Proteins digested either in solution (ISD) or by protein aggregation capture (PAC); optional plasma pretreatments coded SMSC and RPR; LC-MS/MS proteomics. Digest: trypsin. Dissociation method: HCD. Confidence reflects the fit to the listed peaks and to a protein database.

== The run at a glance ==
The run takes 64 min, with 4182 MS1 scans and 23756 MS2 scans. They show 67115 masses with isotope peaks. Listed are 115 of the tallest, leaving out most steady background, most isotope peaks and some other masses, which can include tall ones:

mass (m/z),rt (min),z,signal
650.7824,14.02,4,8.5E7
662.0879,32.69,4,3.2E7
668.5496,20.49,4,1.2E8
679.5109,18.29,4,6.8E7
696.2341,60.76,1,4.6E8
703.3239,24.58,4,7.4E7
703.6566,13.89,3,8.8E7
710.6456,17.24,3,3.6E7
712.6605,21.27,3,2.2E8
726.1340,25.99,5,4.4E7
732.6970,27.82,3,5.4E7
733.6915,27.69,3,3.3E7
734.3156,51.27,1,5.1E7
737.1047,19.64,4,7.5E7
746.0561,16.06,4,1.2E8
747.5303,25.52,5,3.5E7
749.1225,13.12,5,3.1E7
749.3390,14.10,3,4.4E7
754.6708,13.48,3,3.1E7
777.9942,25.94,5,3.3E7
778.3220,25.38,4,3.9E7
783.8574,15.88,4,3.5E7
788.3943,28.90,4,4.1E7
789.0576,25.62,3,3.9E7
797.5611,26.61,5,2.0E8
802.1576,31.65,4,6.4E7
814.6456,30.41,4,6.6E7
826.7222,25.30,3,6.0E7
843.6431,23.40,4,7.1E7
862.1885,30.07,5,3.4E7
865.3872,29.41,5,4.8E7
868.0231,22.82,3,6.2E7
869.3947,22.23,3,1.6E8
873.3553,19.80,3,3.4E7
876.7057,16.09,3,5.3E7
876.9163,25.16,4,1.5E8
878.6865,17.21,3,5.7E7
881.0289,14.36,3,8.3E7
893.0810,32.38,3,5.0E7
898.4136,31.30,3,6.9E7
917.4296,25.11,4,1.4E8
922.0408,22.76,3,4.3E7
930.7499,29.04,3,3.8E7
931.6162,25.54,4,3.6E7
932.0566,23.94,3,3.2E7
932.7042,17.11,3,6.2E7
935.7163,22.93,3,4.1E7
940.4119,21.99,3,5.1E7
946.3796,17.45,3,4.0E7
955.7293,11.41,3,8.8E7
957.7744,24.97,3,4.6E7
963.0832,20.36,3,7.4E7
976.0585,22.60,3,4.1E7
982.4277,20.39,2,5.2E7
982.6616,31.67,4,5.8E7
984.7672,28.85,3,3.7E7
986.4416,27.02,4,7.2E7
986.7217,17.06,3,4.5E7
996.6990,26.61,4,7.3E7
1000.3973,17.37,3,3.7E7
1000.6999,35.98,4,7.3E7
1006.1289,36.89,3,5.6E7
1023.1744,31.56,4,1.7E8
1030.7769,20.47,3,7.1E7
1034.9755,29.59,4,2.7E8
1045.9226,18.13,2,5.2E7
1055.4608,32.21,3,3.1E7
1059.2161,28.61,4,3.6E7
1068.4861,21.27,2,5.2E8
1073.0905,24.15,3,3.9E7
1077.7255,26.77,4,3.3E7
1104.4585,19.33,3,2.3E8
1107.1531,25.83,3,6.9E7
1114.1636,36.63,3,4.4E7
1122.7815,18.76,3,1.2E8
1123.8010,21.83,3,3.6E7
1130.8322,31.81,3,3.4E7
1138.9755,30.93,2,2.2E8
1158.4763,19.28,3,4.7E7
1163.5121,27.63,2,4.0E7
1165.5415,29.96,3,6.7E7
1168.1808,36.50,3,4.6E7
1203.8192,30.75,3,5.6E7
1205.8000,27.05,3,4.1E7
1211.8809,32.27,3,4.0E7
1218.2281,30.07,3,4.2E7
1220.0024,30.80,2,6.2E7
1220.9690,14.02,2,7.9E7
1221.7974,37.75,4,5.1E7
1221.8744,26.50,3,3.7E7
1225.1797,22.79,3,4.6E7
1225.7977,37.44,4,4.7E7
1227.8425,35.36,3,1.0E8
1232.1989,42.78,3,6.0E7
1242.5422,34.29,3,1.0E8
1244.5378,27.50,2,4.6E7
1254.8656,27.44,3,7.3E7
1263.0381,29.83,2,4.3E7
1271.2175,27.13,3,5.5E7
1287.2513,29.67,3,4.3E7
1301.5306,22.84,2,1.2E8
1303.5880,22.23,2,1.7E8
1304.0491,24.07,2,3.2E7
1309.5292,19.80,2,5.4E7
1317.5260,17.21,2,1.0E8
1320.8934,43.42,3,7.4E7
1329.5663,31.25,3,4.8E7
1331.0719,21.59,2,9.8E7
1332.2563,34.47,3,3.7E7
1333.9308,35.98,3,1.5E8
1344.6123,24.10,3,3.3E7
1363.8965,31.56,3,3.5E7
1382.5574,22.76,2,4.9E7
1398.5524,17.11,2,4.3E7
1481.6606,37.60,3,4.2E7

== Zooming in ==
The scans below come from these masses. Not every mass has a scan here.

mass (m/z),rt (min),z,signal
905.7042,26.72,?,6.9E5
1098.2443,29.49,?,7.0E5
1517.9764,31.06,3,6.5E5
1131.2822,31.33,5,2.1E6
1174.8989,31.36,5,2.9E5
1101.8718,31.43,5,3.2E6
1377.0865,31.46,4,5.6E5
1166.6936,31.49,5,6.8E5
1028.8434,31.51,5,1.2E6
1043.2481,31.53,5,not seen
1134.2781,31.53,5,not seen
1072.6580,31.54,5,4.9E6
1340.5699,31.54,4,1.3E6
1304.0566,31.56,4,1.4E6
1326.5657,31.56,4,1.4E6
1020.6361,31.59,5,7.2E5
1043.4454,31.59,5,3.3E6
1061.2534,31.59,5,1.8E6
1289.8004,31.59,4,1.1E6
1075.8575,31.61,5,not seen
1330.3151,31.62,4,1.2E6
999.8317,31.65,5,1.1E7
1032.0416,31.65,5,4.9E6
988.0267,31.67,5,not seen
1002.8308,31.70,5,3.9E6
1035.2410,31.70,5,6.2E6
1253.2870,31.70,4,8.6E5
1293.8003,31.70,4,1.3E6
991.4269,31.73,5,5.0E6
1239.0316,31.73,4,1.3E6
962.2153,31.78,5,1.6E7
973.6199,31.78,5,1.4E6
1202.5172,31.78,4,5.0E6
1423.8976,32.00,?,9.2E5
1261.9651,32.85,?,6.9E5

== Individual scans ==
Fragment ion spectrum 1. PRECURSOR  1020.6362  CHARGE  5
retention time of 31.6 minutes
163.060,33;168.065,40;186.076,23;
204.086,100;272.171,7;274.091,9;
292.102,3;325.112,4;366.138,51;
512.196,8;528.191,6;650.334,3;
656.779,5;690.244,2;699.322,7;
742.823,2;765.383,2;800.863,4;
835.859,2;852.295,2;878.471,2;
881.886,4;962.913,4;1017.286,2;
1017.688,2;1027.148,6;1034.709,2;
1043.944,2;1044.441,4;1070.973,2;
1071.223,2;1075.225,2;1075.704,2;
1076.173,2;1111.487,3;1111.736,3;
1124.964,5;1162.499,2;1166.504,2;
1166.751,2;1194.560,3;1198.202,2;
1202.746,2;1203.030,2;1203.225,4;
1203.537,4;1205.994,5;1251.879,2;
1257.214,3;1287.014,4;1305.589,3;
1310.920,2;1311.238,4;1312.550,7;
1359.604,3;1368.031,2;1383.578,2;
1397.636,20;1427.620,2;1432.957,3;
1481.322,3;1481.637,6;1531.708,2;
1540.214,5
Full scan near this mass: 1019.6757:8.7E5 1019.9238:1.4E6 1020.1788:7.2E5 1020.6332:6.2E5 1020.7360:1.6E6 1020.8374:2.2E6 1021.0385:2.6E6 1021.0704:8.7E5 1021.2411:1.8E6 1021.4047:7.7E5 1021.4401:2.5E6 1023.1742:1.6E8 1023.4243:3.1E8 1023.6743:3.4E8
Explained peaks: no assignments
Candidate peptides: unknown

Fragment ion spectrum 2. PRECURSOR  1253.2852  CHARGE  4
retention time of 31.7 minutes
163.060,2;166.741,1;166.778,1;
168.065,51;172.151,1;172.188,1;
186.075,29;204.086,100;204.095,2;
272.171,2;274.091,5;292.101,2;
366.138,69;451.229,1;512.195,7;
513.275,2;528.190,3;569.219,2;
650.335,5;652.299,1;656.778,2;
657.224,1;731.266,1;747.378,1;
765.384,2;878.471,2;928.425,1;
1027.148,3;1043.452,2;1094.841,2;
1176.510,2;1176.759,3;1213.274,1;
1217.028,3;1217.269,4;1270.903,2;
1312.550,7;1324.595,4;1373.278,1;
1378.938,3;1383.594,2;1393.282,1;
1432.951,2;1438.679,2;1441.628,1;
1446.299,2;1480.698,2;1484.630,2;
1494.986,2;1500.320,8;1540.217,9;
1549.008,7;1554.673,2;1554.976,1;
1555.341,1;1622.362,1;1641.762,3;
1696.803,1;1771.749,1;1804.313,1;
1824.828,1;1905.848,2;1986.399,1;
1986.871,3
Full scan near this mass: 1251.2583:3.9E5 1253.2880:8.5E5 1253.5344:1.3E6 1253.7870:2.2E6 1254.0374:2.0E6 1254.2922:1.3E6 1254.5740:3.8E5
Explained peaks:
513.275  y5
650.335  y6 +H
928.425  y8 +YD
1043.452  y9 +D
1312.550  y12 +PGD
656.778  y12^2+
1383.594  y13 +A
1484.630  y14 +T
1771.749  y16 +TW
451.229  b4
652.299  b7 +GGS
765.384  b8 +L
878.471  b9 +I
747.378  b14^2+
168.065  oxonium HexNAc-2H2O
186.075  oxonium HexNAc-H2O
204.086  oxonium HexNAc
366.138  oxonium HexHexNAc
512.195  oxonium HexHexNAcFuc
528.190  oxonium Hex2HexNAc
1027.148  Y1^3+
1094.841  Y2^3+
1438.679  Y0^2+
1540.217  Y1^2+
1641.762  Y2^2+
Candidate peptides:
* AEIHGGSLINLTWTAPGDDYDHGTAHK, glycosylated (about 2134 Da of glycan, composition uncertain) (prob. 90%)

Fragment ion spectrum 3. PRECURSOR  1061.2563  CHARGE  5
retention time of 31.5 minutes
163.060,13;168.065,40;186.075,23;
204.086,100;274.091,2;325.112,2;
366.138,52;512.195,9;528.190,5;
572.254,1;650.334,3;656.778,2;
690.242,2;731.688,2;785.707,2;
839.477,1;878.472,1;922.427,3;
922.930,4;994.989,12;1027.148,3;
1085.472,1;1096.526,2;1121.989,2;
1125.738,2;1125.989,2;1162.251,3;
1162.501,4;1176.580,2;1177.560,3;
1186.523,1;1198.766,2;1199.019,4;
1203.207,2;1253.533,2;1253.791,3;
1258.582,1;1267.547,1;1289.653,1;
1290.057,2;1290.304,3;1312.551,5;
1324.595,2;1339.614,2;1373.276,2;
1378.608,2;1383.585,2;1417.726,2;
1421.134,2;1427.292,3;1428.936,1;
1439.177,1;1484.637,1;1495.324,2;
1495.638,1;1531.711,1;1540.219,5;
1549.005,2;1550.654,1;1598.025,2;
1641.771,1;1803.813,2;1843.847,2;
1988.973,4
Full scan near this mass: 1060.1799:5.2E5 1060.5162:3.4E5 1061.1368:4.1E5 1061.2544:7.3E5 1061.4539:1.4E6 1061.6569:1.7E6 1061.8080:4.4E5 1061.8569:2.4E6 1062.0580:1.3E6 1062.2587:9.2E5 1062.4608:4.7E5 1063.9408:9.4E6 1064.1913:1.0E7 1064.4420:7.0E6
Explained peaks: no assignments
Candidate peptides: no peptide assigned

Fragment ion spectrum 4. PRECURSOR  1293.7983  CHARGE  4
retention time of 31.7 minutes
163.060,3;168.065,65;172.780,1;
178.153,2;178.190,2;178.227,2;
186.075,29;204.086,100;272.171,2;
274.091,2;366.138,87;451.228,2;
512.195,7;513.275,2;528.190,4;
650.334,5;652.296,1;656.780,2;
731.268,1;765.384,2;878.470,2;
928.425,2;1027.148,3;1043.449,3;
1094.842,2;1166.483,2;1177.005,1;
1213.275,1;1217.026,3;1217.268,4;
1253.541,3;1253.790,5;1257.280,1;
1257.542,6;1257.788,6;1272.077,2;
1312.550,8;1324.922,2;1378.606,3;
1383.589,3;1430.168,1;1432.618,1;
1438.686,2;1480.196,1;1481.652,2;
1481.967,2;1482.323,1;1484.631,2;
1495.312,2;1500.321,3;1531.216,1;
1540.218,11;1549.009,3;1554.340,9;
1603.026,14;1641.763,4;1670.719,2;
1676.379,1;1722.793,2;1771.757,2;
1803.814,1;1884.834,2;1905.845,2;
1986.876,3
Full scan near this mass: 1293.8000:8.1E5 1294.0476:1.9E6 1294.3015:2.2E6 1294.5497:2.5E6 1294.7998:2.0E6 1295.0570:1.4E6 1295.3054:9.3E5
Explained peaks:
513.275  y5
650.334  y6 +H
928.425  y8 +YD
1043.449  y9 +D
1312.550  y12 +PGD
656.780  y12^2+
1383.589  y13 +A
1484.631  y14 +T
1670.719  y15 +W
1771.757  y16 +T
1884.834  y17 +L
451.228  b4
652.296  b7 +GGS
765.384  b8 +L
878.470  b9 +I
168.065  oxonium HexNAc-2H2O
186.075  oxonium HexNAc-H2O
204.086  oxonium HexNAc
366.138  oxonium HexHexNAc
512.195  oxonium HexHexNAcFuc
528.190  oxonium Hex2HexNAc
1027.148  Y1^3+
1094.842  Y2^3+
1438.686  Y0^2+
1540.218  Y1^2+
1641.763  Y2^2+
1722.793  Y3^2+
1803.814  Y4^2+
Candidate peptides:
* AEIHGGSLIN[+2295.8245]LTWTAPGDDYDHGTAHK (prob. 90%)

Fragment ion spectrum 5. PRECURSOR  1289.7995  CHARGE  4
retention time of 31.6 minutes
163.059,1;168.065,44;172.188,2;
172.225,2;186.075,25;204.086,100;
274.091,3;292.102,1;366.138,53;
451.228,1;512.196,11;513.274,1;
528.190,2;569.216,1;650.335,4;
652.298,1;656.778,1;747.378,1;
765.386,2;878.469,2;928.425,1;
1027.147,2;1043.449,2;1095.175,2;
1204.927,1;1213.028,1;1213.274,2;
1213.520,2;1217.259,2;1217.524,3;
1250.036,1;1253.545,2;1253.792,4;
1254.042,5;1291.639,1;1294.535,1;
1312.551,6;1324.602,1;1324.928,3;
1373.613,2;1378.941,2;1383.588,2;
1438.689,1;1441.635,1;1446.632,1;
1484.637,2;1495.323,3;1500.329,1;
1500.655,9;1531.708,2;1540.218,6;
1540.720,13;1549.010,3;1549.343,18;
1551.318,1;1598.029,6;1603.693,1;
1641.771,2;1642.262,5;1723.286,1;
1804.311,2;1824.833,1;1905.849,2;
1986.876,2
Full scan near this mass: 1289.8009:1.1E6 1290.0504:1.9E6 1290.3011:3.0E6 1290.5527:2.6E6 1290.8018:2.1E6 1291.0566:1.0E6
Explained peaks:
513.274  y5
650.335  y6 +H
928.425  y8 +YD
1043.449  y9 +D
1312.551  y12 +PGD
656.778  y12^2+
1383.588  y13 +A
1484.637  y14 +T
451.228  b4
652.298  b7 +GGS
765.386  b8 +L
878.469  b9 +I
1294.535  y12-18
168.065  oxonium HexNAc-2H2O
186.075  oxonium HexNAc-H2O
204.086  oxonium HexNAc
366.138  oxonium HexHexNAc
512.196  oxonium HexHexNAcFuc
528.190  oxonium Hex2HexNAc
1027.147  Y1^3+
1438.689  Y0^2+
1540.218  Y1^2+
1641.771  Y2^2+
1540.720  Y1^2+ isotope
1642.262  Y2^2+ isotope
Candidate peptides:
* AEIHGGSLINLTWTAPGDDYDHGTAHK carrying about 2280 Da of N-glycan of unsettled composition (prob. 90%)

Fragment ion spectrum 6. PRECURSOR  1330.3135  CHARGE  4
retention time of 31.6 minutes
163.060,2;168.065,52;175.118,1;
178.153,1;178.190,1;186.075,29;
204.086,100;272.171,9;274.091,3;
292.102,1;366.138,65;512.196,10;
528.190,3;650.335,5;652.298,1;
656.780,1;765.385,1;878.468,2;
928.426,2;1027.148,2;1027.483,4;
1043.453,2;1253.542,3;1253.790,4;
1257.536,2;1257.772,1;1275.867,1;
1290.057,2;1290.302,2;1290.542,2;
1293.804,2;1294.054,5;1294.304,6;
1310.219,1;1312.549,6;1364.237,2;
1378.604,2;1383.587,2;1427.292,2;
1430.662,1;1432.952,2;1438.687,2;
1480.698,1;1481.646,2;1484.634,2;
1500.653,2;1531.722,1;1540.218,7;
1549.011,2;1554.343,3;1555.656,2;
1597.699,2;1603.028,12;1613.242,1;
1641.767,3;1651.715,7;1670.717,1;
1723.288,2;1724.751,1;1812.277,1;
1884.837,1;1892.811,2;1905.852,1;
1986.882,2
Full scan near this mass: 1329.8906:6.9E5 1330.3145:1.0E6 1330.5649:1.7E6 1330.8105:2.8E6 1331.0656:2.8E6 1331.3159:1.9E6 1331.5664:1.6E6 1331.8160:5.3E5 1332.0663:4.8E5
Explained peaks:
650.335  y6
928.426  y8 +YD
1043.453  y9 +D
1312.549  y12 +PGD
656.780  y12^2+
1383.587  y13 +A
1484.634  y14 +T
1670.717  y15 +W
1884.837  y17 +LT
652.298  b7
765.385  b8 +L
878.468  b9 +I
168.065  oxonium HexNAc-2H2O
186.075  oxonium HexNAc-H2O
204.086  oxonium HexNAc
366.138  oxonium HexHexNAc
512.196  oxonium HexHexNAcFuc
528.190  oxonium Hex2HexNAc
1027.148  Y1^3+
1438.687  Y0^2+
1540.218  Y1^2+
1613.242  Y1+Fuc^2+
1641.767  Y2^2+
1027.483  Y1^3+ isotope
Candidate peptides:
* AEIHGGSLINLTWTAPGDDYDHGTAHK plus an N-glycan near 2442 Da; its composition is open (prob. 90%)

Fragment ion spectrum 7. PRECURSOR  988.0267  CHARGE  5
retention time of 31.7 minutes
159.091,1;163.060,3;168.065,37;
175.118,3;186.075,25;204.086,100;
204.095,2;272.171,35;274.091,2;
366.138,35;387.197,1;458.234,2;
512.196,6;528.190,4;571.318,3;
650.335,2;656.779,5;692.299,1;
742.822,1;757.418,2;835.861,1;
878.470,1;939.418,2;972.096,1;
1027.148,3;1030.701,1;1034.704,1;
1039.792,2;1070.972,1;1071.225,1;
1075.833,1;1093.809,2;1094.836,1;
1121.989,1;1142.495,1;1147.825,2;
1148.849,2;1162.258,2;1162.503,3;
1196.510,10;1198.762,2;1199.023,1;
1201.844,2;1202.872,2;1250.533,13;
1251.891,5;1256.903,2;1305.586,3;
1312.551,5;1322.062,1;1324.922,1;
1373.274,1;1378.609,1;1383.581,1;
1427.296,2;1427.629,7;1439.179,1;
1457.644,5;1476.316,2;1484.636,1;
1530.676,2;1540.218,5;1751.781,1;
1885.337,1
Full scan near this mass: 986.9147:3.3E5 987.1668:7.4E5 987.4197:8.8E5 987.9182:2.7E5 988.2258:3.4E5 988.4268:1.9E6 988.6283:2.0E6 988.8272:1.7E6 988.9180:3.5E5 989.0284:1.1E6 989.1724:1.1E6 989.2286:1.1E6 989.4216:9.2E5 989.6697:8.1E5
Explained peaks:
650.335  y6
1312.551  y12
656.779  y12^2+
1383.581  y13 +A
692.299  y13^2+
1484.636  y14 +T
742.822  y14^2+
835.861  y15^2+ +W
878.470  b9
168.065  oxonium HexNAc-2H2O
186.075  oxonium HexNAc-H2O
204.086  oxonium HexNAc
274.091  oxonium NeuAc-H2O
366.138  oxonium HexHexNAc
512.196  oxonium HexHexNAcFuc
528.190  oxonium Hex2HexNAc
1027.148  Y1^3+
1075.833  Y1+Fuc^3+
1094.836  Y2^3+
1148.849  Y3^3+
1202.872  Y4^3+
1256.903  Y5^3+
1540.218  Y1^2+
159.091  Imm-W
Candidate peptides:
* AEIHGGSLINLTWTAPGDDYDHGTAHK carrying about 2060 Da of N-glycan of unsettled composition (prob. 90%)

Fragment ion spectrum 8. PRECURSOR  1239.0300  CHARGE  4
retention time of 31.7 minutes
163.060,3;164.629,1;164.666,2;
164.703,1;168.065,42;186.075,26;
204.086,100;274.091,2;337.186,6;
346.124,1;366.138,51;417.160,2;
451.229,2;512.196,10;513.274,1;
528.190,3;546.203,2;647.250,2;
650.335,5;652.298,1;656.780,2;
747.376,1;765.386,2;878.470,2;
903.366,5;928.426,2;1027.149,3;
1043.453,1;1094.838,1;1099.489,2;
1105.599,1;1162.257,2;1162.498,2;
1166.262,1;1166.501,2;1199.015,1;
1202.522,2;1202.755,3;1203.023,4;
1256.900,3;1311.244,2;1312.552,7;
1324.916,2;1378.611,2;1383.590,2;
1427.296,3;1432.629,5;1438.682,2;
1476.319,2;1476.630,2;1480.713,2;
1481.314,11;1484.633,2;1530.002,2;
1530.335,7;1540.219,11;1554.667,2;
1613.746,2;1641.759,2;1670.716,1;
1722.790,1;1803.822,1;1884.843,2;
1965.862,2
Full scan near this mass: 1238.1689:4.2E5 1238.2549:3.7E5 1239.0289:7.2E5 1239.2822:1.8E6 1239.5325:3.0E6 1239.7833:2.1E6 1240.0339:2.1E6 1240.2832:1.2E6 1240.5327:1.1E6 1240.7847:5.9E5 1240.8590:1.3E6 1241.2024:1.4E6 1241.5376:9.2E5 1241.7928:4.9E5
Explained peaks:
513.274  y5
650.335  y6 +H
928.426  y8 +YD
1043.453  y9 +D
1312.552  y12 +PGD
656.780  y12^2+
1383.590  y13 +A
1484.633  y14 +T
1670.716  y15 +W
1884.843  y17 +LT
451.229  b4
652.298  b7 +GGS
765.386  b8 +L
878.470  b9 +I
1105.599  b11 +NL
747.376  b8-18
168.065  oxonium HexNAc-2H2O
186.075  oxonium HexNAc-H2O
204.086  oxonium HexNAc
366.138  oxonium HexHexNAc
512.196  oxonium HexHexNAcFuc
528.190  oxonium Hex2HexNAc
1027.149  Y1^3+
1094.838  Y2^3+
1256.900  Y5^3+
1438.682  Y0^2+
1540.219  Y1^2+
1641.759  Y2^2+
1722.790  Y3^2+
1803.822  Y4^2+
Candidate peptides:
* AEIHGGSLINLTWTAPGDDYDHGTAHK, glycosylated (about 2077 Da of glycan, composition uncertain) (prob. 90%)

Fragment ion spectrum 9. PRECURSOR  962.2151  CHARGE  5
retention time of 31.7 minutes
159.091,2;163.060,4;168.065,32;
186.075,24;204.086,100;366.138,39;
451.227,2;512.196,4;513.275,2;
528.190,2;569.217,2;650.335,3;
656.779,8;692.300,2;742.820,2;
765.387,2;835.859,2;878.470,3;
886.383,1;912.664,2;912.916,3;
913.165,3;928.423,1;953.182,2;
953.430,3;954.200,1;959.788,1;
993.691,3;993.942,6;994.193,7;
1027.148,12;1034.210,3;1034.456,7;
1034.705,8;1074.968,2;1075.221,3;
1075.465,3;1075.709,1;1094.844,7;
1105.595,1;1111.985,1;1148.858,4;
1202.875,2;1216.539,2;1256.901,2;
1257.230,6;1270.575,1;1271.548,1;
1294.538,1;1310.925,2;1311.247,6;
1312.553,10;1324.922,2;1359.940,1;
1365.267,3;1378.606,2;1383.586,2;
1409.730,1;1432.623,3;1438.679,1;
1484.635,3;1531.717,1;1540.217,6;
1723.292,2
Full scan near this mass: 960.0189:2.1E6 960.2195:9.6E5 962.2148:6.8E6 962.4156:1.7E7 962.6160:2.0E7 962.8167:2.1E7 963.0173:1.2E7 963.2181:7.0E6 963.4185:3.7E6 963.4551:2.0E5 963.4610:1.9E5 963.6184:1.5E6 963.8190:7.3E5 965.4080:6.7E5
Explained peaks:
513.275  y5
650.335  y6 +H
928.423  y8 +YD
1312.553  y12
656.779  y12^2+
1383.586  y13 +A
692.300  y13^2+
1484.635  y14 +T
742.820  y14^2+
835.859  y15^2+ +W
886.383  y16^2+ +T
451.227  b4
765.387  b8
878.470  b9 +I
1105.595  b11 +NL
1294.538  y12-18
168.065  oxonium HexNAc-2H2O
186.075  oxonium HexNAc-H2O
204.086  oxonium HexNAc
366.138  oxonium HexHexNAc
512.196  oxonium HexHexNAcFuc
528.190  oxonium Hex2HexNAc
1027.148  Y1^3+
1094.844  Y2^3+
1148.858  Y3^3+
1202.875  Y4^3+
1256.901  Y5^3+
1438.679  Y0^2+
1540.217  Y1^2+
159.091  Imm-W
1257.230  Y5^3+ isotope
Candidate peptides:
* AEIHGGSLIN[+1930.6923]LTWTAPGDDYDHGTAHK (prob. 90%)

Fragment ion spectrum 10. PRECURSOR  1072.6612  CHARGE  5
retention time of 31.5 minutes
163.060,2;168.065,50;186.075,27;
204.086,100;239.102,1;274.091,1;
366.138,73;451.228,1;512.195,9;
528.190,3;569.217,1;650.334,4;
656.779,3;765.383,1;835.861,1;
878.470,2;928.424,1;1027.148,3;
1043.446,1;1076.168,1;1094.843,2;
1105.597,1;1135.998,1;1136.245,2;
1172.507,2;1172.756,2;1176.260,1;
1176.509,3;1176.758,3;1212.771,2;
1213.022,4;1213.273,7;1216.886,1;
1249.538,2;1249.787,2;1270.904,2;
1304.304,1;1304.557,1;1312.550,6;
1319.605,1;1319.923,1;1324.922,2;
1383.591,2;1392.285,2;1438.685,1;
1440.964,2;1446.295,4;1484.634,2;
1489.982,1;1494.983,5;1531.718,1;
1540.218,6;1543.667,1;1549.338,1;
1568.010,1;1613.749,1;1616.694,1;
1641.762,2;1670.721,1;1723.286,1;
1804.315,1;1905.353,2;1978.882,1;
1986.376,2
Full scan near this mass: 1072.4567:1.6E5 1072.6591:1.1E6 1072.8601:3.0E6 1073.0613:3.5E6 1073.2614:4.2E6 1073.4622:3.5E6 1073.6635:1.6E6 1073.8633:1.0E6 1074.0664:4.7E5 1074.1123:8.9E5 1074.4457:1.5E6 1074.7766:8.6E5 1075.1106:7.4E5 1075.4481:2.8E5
Explained peaks:
650.334  y6
928.424  y8 +YD
1043.446  y9 +D
1312.550  y12 +PGD
656.779  y12^2+
1383.591  y13 +A
1484.634  y14 +T
1670.721  y15 +W
835.861  y15^2+
451.228  b4
765.383  b8
878.470  b9 +I
1105.597  b11 +NL
168.065  oxonium HexNAc-2H2O
186.075  oxonium HexNAc-H2O
204.086  oxonium HexNAc
366.138  oxonium HexHexNAc
512.195  oxonium HexHexNAcFuc
528.190  oxonium Hex2HexNAc
1027.148  Y1^3+
1094.843  Y2^3+
1438.685  Y0^2+
1540.218  Y1^2+
1641.762  Y2^2+
Candidate peptides:
* AEIHGGSLINLTWTAPGDDYDHGTAHK carrying about 2483 Da of N-glycan of unsettled composition (prob. 90%)

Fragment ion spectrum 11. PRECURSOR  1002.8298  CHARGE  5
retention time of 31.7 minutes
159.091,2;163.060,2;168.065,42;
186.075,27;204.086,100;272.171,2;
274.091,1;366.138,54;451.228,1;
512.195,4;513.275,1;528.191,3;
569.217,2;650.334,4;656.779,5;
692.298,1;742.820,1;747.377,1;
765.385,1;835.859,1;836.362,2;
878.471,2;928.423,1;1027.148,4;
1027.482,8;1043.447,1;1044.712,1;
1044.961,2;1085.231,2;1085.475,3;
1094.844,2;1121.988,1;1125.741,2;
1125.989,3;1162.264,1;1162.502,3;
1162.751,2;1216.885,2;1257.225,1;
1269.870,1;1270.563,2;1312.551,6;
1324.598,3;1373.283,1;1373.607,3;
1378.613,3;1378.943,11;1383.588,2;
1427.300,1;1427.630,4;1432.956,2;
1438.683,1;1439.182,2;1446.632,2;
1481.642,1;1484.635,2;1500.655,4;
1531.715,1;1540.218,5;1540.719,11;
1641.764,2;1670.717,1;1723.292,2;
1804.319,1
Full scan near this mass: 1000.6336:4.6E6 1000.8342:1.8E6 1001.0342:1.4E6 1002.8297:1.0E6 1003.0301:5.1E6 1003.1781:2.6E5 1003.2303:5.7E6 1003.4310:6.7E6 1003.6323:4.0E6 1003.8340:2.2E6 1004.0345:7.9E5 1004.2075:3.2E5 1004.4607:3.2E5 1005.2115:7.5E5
Explained peaks:
513.275  y5
650.334  y6 +H
928.423  y8 +YD
1043.447  y9 +D
1312.551  y12 +PGD
656.779  y12^2+
1383.588  y13 +A
692.298  y13^2+
1484.635  y14 +T
742.820  y14^2+
1670.717  y15 +W
835.859  y15^2+
451.228  b4
765.385  b8
878.471  b9 +I
168.065  oxonium HexNAc-2H2O
186.075  oxonium HexNAc-H2O
204.086  oxonium HexNAc
366.138  oxonium HexHexNAc
512.195  oxonium HexHexNAcFuc
528.191  oxonium Hex2HexNAc
1027.148  Y1^3+
1094.844  Y2^3+
1438.683  Y0^2+
1540.218  Y1^2+
1641.764  Y2^2+
159.091  Imm-W
836.362  y15^2+ isotope
1027.482  Y1^3+ isotope
1439.182  Y0^2+ isotope
1540.719  Y1^2+ isotope
Candidate peptides:
* AEIHGGSLIN[+2133.7717]LTWTAPGDDYDHGTAHK (prob. 90%)

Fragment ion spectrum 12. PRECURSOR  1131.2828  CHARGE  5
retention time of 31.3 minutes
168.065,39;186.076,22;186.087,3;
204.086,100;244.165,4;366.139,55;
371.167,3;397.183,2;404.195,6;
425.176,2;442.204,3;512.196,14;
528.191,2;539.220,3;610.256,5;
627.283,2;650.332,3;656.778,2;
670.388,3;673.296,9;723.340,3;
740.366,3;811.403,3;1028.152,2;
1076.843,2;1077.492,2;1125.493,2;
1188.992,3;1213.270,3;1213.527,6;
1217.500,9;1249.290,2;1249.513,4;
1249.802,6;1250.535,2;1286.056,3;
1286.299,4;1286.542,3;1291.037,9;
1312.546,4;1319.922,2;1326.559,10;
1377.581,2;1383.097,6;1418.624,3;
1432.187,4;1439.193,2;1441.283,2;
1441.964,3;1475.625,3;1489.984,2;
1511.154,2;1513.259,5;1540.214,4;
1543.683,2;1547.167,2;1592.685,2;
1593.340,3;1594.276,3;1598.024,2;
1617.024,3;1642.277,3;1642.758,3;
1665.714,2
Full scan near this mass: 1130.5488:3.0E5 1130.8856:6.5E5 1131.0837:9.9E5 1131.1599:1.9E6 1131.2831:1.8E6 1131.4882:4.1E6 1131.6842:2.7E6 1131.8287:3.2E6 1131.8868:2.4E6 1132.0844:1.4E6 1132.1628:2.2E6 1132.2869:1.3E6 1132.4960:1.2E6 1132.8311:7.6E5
Explained peaks: no assignments
Candidate peptides: unassigned

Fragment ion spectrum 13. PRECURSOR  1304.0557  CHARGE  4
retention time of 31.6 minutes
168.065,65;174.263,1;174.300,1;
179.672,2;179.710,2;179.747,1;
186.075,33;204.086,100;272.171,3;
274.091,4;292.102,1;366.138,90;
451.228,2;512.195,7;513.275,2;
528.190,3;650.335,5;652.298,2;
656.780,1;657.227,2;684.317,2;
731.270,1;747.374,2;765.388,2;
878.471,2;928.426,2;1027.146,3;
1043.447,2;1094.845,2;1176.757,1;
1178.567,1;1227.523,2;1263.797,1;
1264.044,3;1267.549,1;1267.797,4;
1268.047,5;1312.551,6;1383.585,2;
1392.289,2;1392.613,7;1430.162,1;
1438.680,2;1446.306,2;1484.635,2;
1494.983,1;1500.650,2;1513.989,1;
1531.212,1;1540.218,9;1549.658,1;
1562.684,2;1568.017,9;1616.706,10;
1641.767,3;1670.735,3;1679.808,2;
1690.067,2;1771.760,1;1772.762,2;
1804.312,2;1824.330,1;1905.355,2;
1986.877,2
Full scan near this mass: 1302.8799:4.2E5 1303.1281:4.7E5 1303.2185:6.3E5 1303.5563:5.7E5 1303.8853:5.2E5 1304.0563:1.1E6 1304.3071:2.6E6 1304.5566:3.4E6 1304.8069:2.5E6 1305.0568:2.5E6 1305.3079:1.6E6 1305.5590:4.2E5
Explained peaks:
513.275  y5
650.335  y6 +H
928.426  y8 +YD
1043.447  y9 +D
1312.551  y12 +PGD
656.780  y12^2+
1383.585  y13 +A
1484.635  y14 +T
1771.760  y16 +TW
451.228  b4
652.298  b7 +GGS
765.388  b8 +L
878.471  b9 +I
747.374  b8-18
168.065  oxonium HexNAc-2H2O
186.075  oxonium HexNAc-H2O
204.086  oxonium HexNAc
366.138  oxonium HexHexNAc
512.195  oxonium HexHexNAcFuc
528.190  oxonium Hex2HexNAc
1027.146  Y1^3+
1094.845  Y2^3+
1438.680  Y0^2+
1540.218  Y1^2+
1641.767  Y2^2+
1772.762  y16 isotope
Candidate peptides:
* AEIHGGSLINLTWTAPGDDYDHGTAHK plus an N-glycan near 2337 Da; its composition is open (prob. 90%)

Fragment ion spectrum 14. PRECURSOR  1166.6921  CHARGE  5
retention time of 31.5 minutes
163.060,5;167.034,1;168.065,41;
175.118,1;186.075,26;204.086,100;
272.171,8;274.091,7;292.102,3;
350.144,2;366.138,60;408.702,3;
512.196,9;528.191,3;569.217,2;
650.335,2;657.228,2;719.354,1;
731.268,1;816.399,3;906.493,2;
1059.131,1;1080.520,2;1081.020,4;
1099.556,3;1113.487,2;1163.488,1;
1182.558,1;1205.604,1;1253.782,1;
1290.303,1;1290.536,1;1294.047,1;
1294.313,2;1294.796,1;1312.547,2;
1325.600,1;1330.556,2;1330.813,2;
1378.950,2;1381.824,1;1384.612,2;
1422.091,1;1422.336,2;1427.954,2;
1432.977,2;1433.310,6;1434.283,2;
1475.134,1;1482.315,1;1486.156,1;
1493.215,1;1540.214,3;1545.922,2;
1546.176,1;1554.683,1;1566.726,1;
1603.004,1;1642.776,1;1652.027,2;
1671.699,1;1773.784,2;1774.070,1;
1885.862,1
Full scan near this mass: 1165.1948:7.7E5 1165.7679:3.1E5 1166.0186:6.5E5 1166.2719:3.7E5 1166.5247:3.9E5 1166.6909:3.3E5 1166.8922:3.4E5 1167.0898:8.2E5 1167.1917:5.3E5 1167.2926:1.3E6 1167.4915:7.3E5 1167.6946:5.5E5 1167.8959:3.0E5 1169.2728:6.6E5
Explained peaks: no assignments
Candidate peptides: unassigned

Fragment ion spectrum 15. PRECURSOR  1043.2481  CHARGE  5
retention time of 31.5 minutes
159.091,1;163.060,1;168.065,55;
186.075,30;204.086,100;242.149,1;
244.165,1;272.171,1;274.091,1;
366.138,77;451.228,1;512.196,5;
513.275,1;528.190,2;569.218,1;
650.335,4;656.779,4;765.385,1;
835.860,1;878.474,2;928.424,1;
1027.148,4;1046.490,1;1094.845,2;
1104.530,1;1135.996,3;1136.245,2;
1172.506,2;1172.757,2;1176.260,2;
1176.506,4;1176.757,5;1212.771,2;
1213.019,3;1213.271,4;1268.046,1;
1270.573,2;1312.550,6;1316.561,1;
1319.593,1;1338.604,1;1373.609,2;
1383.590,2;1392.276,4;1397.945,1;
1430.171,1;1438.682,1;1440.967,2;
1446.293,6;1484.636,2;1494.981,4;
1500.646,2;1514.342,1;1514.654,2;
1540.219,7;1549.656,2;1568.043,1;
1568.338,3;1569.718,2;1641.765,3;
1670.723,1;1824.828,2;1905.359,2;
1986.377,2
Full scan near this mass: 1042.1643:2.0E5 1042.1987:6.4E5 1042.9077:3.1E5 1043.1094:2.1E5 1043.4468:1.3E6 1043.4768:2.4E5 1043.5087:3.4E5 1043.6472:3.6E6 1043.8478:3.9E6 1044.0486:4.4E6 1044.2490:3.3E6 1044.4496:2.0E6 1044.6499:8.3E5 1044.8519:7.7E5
Explained peaks:
513.275  y5
650.335  y6 +H
928.424  y8 +YD
1312.550  y12
656.779  y12^2+
1383.590  y13 +A
1484.636  y14 +T
1670.723  y15 +W
835.860  y15^2+
451.228  b4
765.385  b8
878.474  b9 +I
168.065  oxonium HexNAc-2H2O
186.075  oxonium HexNAc-H2O
204.086  oxonium HexNAc
366.138  oxonium HexHexNAc
512.196  oxonium HexHexNAcFuc
528.190  oxonium Hex2HexNAc
1027.148  Y1^3+
1094.845  Y2^3+
1438.682  Y0^2+
1540.219  Y1^2+
1641.765  Y2^2+
159.091  Imm-W
Candidate peptides:
* AEIHGGSLINLTWTAPGDDYDHGTAHK carrying about 2335 Da of N-glycan of unsettled composition, taking the precursor as the M+1 isotope peak (prob. 90%)

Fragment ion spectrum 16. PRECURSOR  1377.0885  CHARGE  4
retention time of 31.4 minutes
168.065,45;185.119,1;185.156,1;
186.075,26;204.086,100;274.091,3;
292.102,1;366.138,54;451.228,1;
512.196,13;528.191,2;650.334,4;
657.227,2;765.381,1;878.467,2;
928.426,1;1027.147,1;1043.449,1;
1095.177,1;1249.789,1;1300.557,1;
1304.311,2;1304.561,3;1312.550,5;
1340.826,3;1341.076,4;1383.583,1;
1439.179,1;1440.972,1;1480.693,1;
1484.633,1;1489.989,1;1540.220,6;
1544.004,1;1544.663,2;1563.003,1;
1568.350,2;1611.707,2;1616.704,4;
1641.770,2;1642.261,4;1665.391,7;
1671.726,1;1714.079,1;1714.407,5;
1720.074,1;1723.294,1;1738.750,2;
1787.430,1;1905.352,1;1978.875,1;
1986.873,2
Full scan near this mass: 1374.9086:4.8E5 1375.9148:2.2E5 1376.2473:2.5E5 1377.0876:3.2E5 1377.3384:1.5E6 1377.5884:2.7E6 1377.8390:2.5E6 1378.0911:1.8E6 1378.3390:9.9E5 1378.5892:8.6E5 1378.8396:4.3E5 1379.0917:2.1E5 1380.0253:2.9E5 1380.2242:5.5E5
Explained peaks:
650.334  y6
928.426  y8 +YD
1043.449  y9 +D
1312.550  y12 +PGD
1383.583  y13 +A
1484.633  y14 +T
451.228  b4
765.381  b8
878.467  b9 +I
168.065  oxonium HexNAc-2H2O
186.075  oxonium HexNAc-H2O
204.086  oxonium HexNAc
274.091  oxonium NeuAc-H2O
292.102  oxonium NeuAc
366.138  oxonium HexHexNAc
512.196  oxonium HexHexNAcFuc
528.191  oxonium Hex2HexNAc
657.227  oxonium HexHexNAcNeuAc
1027.147  Y1^3+
1540.220  Y1^2+
1641.770  Y2^2+
1642.261  Y2^2+ isotope
Candidate peptides:
* AEIHGGSLIN[+2627.9465]LTWTAPGDDYDHGTAHK at M+1 (prob. 90%)

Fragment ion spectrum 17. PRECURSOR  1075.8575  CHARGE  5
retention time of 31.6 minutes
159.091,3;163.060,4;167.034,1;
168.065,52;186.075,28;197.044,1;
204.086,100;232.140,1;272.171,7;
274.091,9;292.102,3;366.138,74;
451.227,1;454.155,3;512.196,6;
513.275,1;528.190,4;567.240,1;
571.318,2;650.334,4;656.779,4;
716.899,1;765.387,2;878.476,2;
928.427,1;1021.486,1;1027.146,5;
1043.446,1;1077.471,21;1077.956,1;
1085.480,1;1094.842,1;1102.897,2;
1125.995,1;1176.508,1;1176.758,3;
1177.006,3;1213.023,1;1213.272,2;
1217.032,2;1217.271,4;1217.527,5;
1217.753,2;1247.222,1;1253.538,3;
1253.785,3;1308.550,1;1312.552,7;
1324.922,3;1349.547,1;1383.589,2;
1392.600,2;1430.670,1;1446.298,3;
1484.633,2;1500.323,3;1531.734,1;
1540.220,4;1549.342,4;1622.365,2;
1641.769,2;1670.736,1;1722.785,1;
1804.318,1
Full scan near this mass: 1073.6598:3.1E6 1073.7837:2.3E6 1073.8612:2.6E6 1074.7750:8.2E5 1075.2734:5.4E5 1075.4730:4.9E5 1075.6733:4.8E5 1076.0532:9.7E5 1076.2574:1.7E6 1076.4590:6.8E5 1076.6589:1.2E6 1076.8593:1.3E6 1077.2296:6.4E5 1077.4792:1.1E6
Explained peaks:
513.275  y5
650.334  y6 +H
928.427  y8 +YD
1043.446  y9 +D
1312.552  y12 +PGD
656.779  y12^2+
1383.589  y13 +A
1484.633  y14 +T
1670.736  y15 +W
451.227  b4
765.387  b8
878.476  b9 +I
168.065  oxonium HexNAc-2H2O
186.075  oxonium HexNAc-H2O
204.086  oxonium HexNAc
366.138  oxonium HexHexNAc
512.196  oxonium HexHexNAcFuc
528.190  oxonium Hex2HexNAc
1027.146  Y1^3+
1094.842  Y2^3+
1540.220  Y1^2+
1641.769  Y2^2+
1722.785  Y3^2+
159.091  Imm-W
Candidate peptides:
* AEIHGGSLINLTWTAPGDDYDHGTAHK, glycosylated (about 2499 Da of glycan, composition uncertain) (prob. 90%)

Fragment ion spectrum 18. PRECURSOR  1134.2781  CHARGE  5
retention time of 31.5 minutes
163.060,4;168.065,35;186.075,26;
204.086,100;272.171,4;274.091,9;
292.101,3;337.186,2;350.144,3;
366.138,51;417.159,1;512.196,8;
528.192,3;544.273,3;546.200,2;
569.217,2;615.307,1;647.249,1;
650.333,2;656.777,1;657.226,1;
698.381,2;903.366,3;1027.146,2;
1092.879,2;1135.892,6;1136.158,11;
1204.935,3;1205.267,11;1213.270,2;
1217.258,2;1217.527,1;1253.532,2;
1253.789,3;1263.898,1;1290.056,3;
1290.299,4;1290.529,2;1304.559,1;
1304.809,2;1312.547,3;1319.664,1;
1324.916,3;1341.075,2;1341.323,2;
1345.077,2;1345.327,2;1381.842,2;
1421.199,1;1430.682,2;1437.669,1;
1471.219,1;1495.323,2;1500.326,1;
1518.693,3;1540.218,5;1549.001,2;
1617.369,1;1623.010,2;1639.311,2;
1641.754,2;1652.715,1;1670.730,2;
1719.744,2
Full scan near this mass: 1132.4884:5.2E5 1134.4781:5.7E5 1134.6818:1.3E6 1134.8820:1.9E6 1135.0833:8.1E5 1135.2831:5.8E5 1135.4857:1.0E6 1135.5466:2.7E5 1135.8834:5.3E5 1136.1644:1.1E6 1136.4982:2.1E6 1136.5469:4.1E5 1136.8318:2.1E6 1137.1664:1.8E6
Explained peaks: no assignments
Candidate peptides: unidentified

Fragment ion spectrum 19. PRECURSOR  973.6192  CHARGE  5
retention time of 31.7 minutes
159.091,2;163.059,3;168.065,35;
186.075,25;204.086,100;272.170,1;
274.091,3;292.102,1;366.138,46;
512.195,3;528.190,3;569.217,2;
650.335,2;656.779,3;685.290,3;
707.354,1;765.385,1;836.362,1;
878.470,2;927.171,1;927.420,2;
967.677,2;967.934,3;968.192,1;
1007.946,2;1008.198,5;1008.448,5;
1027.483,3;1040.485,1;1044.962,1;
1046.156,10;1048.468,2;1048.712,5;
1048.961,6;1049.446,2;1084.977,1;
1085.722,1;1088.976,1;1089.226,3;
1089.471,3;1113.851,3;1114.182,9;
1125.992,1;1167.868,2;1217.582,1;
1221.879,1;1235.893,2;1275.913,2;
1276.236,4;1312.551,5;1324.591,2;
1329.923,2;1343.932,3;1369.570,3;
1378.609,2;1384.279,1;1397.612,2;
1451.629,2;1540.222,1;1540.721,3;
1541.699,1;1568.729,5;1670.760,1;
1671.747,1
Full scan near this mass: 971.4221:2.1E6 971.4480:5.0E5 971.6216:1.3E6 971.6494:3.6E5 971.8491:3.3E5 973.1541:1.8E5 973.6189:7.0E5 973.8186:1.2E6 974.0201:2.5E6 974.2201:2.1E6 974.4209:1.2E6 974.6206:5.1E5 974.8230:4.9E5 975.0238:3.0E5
Explained peaks: no assignments
Candidate peptides: no confident match

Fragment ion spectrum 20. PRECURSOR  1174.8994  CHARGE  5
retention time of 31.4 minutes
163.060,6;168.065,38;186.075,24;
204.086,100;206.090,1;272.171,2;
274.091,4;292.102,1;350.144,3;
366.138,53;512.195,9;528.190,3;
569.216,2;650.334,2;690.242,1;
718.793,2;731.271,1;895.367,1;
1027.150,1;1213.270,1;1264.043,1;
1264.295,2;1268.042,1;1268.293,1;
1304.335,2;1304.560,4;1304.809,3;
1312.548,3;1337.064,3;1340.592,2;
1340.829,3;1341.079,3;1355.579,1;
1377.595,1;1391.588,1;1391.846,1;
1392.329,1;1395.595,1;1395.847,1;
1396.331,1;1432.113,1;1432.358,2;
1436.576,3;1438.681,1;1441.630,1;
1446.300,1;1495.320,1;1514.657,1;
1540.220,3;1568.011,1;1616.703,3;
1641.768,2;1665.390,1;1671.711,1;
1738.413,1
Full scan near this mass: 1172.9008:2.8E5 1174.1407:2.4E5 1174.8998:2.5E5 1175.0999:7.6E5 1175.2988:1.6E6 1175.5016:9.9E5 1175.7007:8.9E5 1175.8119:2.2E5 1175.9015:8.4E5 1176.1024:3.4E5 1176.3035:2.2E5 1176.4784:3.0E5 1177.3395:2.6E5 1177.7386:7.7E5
Explained peaks: no assignments
Candidate peptides: no confident match

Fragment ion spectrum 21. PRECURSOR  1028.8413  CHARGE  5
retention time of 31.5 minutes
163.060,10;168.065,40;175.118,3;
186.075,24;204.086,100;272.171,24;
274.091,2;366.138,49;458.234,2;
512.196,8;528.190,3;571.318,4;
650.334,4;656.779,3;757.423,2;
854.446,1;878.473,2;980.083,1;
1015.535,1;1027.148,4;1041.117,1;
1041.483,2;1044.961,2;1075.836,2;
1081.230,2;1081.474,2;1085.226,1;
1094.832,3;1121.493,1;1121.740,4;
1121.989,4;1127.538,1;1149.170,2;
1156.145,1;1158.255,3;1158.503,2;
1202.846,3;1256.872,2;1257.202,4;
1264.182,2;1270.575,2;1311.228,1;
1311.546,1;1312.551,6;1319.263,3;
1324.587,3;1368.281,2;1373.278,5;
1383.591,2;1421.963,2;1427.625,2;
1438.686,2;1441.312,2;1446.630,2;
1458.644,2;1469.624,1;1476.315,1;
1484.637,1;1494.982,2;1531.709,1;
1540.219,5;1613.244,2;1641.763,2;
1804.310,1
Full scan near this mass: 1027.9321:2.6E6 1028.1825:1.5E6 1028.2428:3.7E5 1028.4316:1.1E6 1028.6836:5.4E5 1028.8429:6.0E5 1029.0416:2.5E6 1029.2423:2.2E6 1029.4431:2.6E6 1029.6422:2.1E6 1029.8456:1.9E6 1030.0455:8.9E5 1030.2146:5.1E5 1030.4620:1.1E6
Explained peaks:
650.334  y6
1312.551  y12
656.779  y12^2+
1383.591  y13 +A
1484.637  y14 +T
878.473  b9
168.065  oxonium HexNAc-2H2O
186.075  oxonium HexNAc-H2O
204.086  oxonium HexNAc
366.138  oxonium HexHexNAc
512.196  oxonium HexHexNAcFuc
528.190  oxonium Hex2HexNAc
1027.148  Y1^3+
1075.836  Y1+Fuc^3+
1094.832  Y2^3+
1438.686  Y0^2+
1540.219  Y1^2+
1613.244  Y1+Fuc^2+
1641.763  Y2^2+
Candidate peptides:
* AEIHGGSLINLTWTAPGDDYDHGTAHK with an N-glycan of about 2264 Da, composition not settled (prob. 90%)

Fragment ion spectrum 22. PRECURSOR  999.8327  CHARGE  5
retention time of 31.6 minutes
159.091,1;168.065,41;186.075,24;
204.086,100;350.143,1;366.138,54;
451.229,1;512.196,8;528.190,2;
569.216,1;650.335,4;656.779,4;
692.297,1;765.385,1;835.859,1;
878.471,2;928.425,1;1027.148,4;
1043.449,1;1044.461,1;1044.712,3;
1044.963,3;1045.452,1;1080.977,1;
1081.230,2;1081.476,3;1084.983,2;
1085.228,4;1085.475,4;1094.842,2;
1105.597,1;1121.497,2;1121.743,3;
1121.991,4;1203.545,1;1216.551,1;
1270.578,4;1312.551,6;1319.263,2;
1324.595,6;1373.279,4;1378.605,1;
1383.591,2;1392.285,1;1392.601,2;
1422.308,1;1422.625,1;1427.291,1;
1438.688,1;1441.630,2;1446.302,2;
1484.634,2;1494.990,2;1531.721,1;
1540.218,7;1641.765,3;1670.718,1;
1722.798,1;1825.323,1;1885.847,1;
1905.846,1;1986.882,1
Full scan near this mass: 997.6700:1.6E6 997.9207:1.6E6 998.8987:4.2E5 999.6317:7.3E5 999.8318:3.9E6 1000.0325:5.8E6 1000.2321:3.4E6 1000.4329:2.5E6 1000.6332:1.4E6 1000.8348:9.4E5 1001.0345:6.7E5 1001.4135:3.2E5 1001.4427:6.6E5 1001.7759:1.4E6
Explained peaks:
650.335  y6
928.425  y8 +YD
1043.449  y9 +D
1312.551  y12 +PGD
656.779  y12^2+
1383.591  y13 +A
692.297  y13^2+
1484.634  y14 +T
1670.718  y15 +W
835.859  y15^2+
451.229  b4
765.385  b8
878.471  b9 +I
1105.597  b11 +NL
168.065  oxonium HexNAc-2H2O
186.075  oxonium HexNAc-H2O
204.086  oxonium HexNAc
366.138  oxonium HexHexNAc
512.196  oxonium HexHexNAcFuc
528.190  oxonium Hex2HexNAc
1027.148  Y1^3+
1094.842  Y2^3+
1438.688  Y0^2+
1540.218  Y1^2+
1641.765  Y2^2+
1722.798  Y3^2+
159.091  Imm-W
Candidate peptides:
* AEIHGGSLINLTWTAPGDDYDHGTAHK with an N-glycan of about 2118 Da, composition not settled, taking the precursor as the M+1 isotope peak (prob. 90%)

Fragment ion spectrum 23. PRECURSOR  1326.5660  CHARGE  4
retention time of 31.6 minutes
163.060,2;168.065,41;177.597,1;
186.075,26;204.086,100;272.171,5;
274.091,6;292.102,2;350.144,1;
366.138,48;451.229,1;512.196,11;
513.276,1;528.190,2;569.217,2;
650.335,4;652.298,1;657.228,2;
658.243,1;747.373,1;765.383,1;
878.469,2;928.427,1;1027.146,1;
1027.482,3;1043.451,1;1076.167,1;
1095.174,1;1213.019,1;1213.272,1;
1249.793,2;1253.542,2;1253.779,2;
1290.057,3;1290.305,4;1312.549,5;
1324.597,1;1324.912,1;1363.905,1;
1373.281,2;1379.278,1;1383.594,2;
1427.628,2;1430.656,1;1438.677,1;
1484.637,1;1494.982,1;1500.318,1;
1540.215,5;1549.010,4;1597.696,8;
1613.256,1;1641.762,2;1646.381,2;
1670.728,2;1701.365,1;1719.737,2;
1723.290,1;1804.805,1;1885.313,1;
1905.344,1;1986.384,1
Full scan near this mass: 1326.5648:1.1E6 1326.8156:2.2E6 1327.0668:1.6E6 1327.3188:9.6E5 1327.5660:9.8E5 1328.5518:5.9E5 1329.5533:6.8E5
Explained peaks:
513.276  y5
650.335  y6 +H
928.427  y8 +YD
1043.451  y9 +D
1312.549  y12 +PGD
1383.594  y13 +A
1484.637  y14 +T
1670.728  y15 +W
451.229  b4
652.298  b7 +GGS
765.383  b8 +L
878.469  b9 +I
747.373  b8-18
168.065  oxonium HexNAc-2H2O
186.075  oxonium HexNAc-H2O
204.086  oxonium HexNAc
274.091  oxonium NeuAc-H2O
292.102  oxonium NeuAc
366.138  oxonium HexHexNAc
512.196  oxonium HexHexNAcFuc
528.190  oxonium Hex2HexNAc
657.228  oxonium HexHexNAcNeuAc
1027.146  Y1^3+
1438.677  Y0^2+
1540.215  Y1^2+
1613.256  Y1+Fuc^2+
1641.762  Y2^2+
1027.482  Y1^3+ isotope
Candidate peptides:
* AEIHGGSLIN[+2424.8671]LTWTAPGDDYDHGTAHK at M+2 (prob. 90%)

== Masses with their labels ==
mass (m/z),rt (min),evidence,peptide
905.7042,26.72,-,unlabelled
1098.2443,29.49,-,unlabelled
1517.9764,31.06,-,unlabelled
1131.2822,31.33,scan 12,unlabelled
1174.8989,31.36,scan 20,unlabelled
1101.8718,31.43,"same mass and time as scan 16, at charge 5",AEIHGGSLIN[+2627.9465]LTWTAPGDDYDHGTAHK at M+1
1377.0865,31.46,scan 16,AEIHGGSLIN[+2627.9465]LTWTAPGDDYDHGTAHK at M+1
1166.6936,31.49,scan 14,unlabelled
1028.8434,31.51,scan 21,AEIHGGSLINLTWTAPGDDYDHGTAHK carrying about 2264 Da of N-glycan of unsettled composition
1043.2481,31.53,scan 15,"AEIHGGSLINLTWTAPGDDYDHGTAHK, glycosylated (about 2335 Da of glycan, composition uncertain), taking the precursor as the M+1 isotope peak"
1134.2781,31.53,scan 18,unlabelled
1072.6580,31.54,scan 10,"AEIHGGSLINLTWTAPGDDYDHGTAHK, glycosylated (about 2483 Da of glycan, composition uncertain)"
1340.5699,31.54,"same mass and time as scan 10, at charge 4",AEIHGGSLINLTWTAPGDDYDHGTAHK carrying about 2483 Da of N-glycan of unsettled composition
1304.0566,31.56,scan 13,"AEIHGGSLINLTWTAPGDDYDHGTAHK with an N-glycan of about 2337 Da, composition not settled"
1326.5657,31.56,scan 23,AEIHGGSLIN[+2424.8671]LTWTAPGDDYDHGTAHK at M+2
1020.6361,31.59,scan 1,unlabelled
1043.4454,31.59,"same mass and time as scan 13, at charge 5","AEIHGGSLINLTWTAPGDDYDHGTAHK, glycosylated (about 2337 Da of glycan, composition uncertain)"
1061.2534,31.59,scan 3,unlabelled
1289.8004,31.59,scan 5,AEIHGGSLINLTWTAPGDDYDHGTAHK plus an N-glycan near 2280 Da; its composition is open
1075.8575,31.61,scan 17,AEIHGGSLINLTWTAPGDDYDHGTAHK plus an N-glycan near 2499 Da; its composition is open
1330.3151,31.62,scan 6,AEIHGGSLINLTWTAPGDDYDHGTAHK plus an N-glycan near 2442 Da; its composition is open
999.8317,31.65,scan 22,"AEIHGGSLINLTWTAPGDDYDHGTAHK plus an N-glycan near 2118 Da; its composition is open, taking the precursor as the M+1 isotope peak"
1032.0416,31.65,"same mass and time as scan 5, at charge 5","AEIHGGSLINLTWTAPGDDYDHGTAHK with an N-glycan of about 2280 Da, composition not settled"
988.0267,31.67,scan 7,AEIHGGSLINLTWTAPGDDYDHGTAHK carrying about 2060 Da of N-glycan of unsettled composition
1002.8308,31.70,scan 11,AEIHGGSLIN[+2133.7717]LTWTAPGDDYDHGTAHK
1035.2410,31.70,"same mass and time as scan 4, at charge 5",AEIHGGSLIN[+2295.8245]LTWTAPGDDYDHGTAHK
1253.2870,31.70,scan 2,"AEIHGGSLINLTWTAPGDDYDHGTAHK with an N-glycan of about 2134 Da, composition not settled"
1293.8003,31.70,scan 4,AEIHGGSLIN[+2295.8245]LTWTAPGDDYDHGTAHK
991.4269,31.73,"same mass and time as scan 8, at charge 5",AEIHGGSLINLTWTAPGDDYDHGTAHK plus an N-glycan near 2077 Da; its composition is open
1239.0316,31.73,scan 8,AEIHGGSLINLTWTAPGDDYDHGTAHK carrying about 2077 Da of N-glycan of unsettled composition
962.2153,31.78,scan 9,AEIHGGSLIN[+1930.6923]LTWTAPGDDYDHGTAHK
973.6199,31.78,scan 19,unlabelled
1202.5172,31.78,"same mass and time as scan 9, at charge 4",AEIHGGSLIN[+1930.6923]LTWTAPGDDYDHGTAHK
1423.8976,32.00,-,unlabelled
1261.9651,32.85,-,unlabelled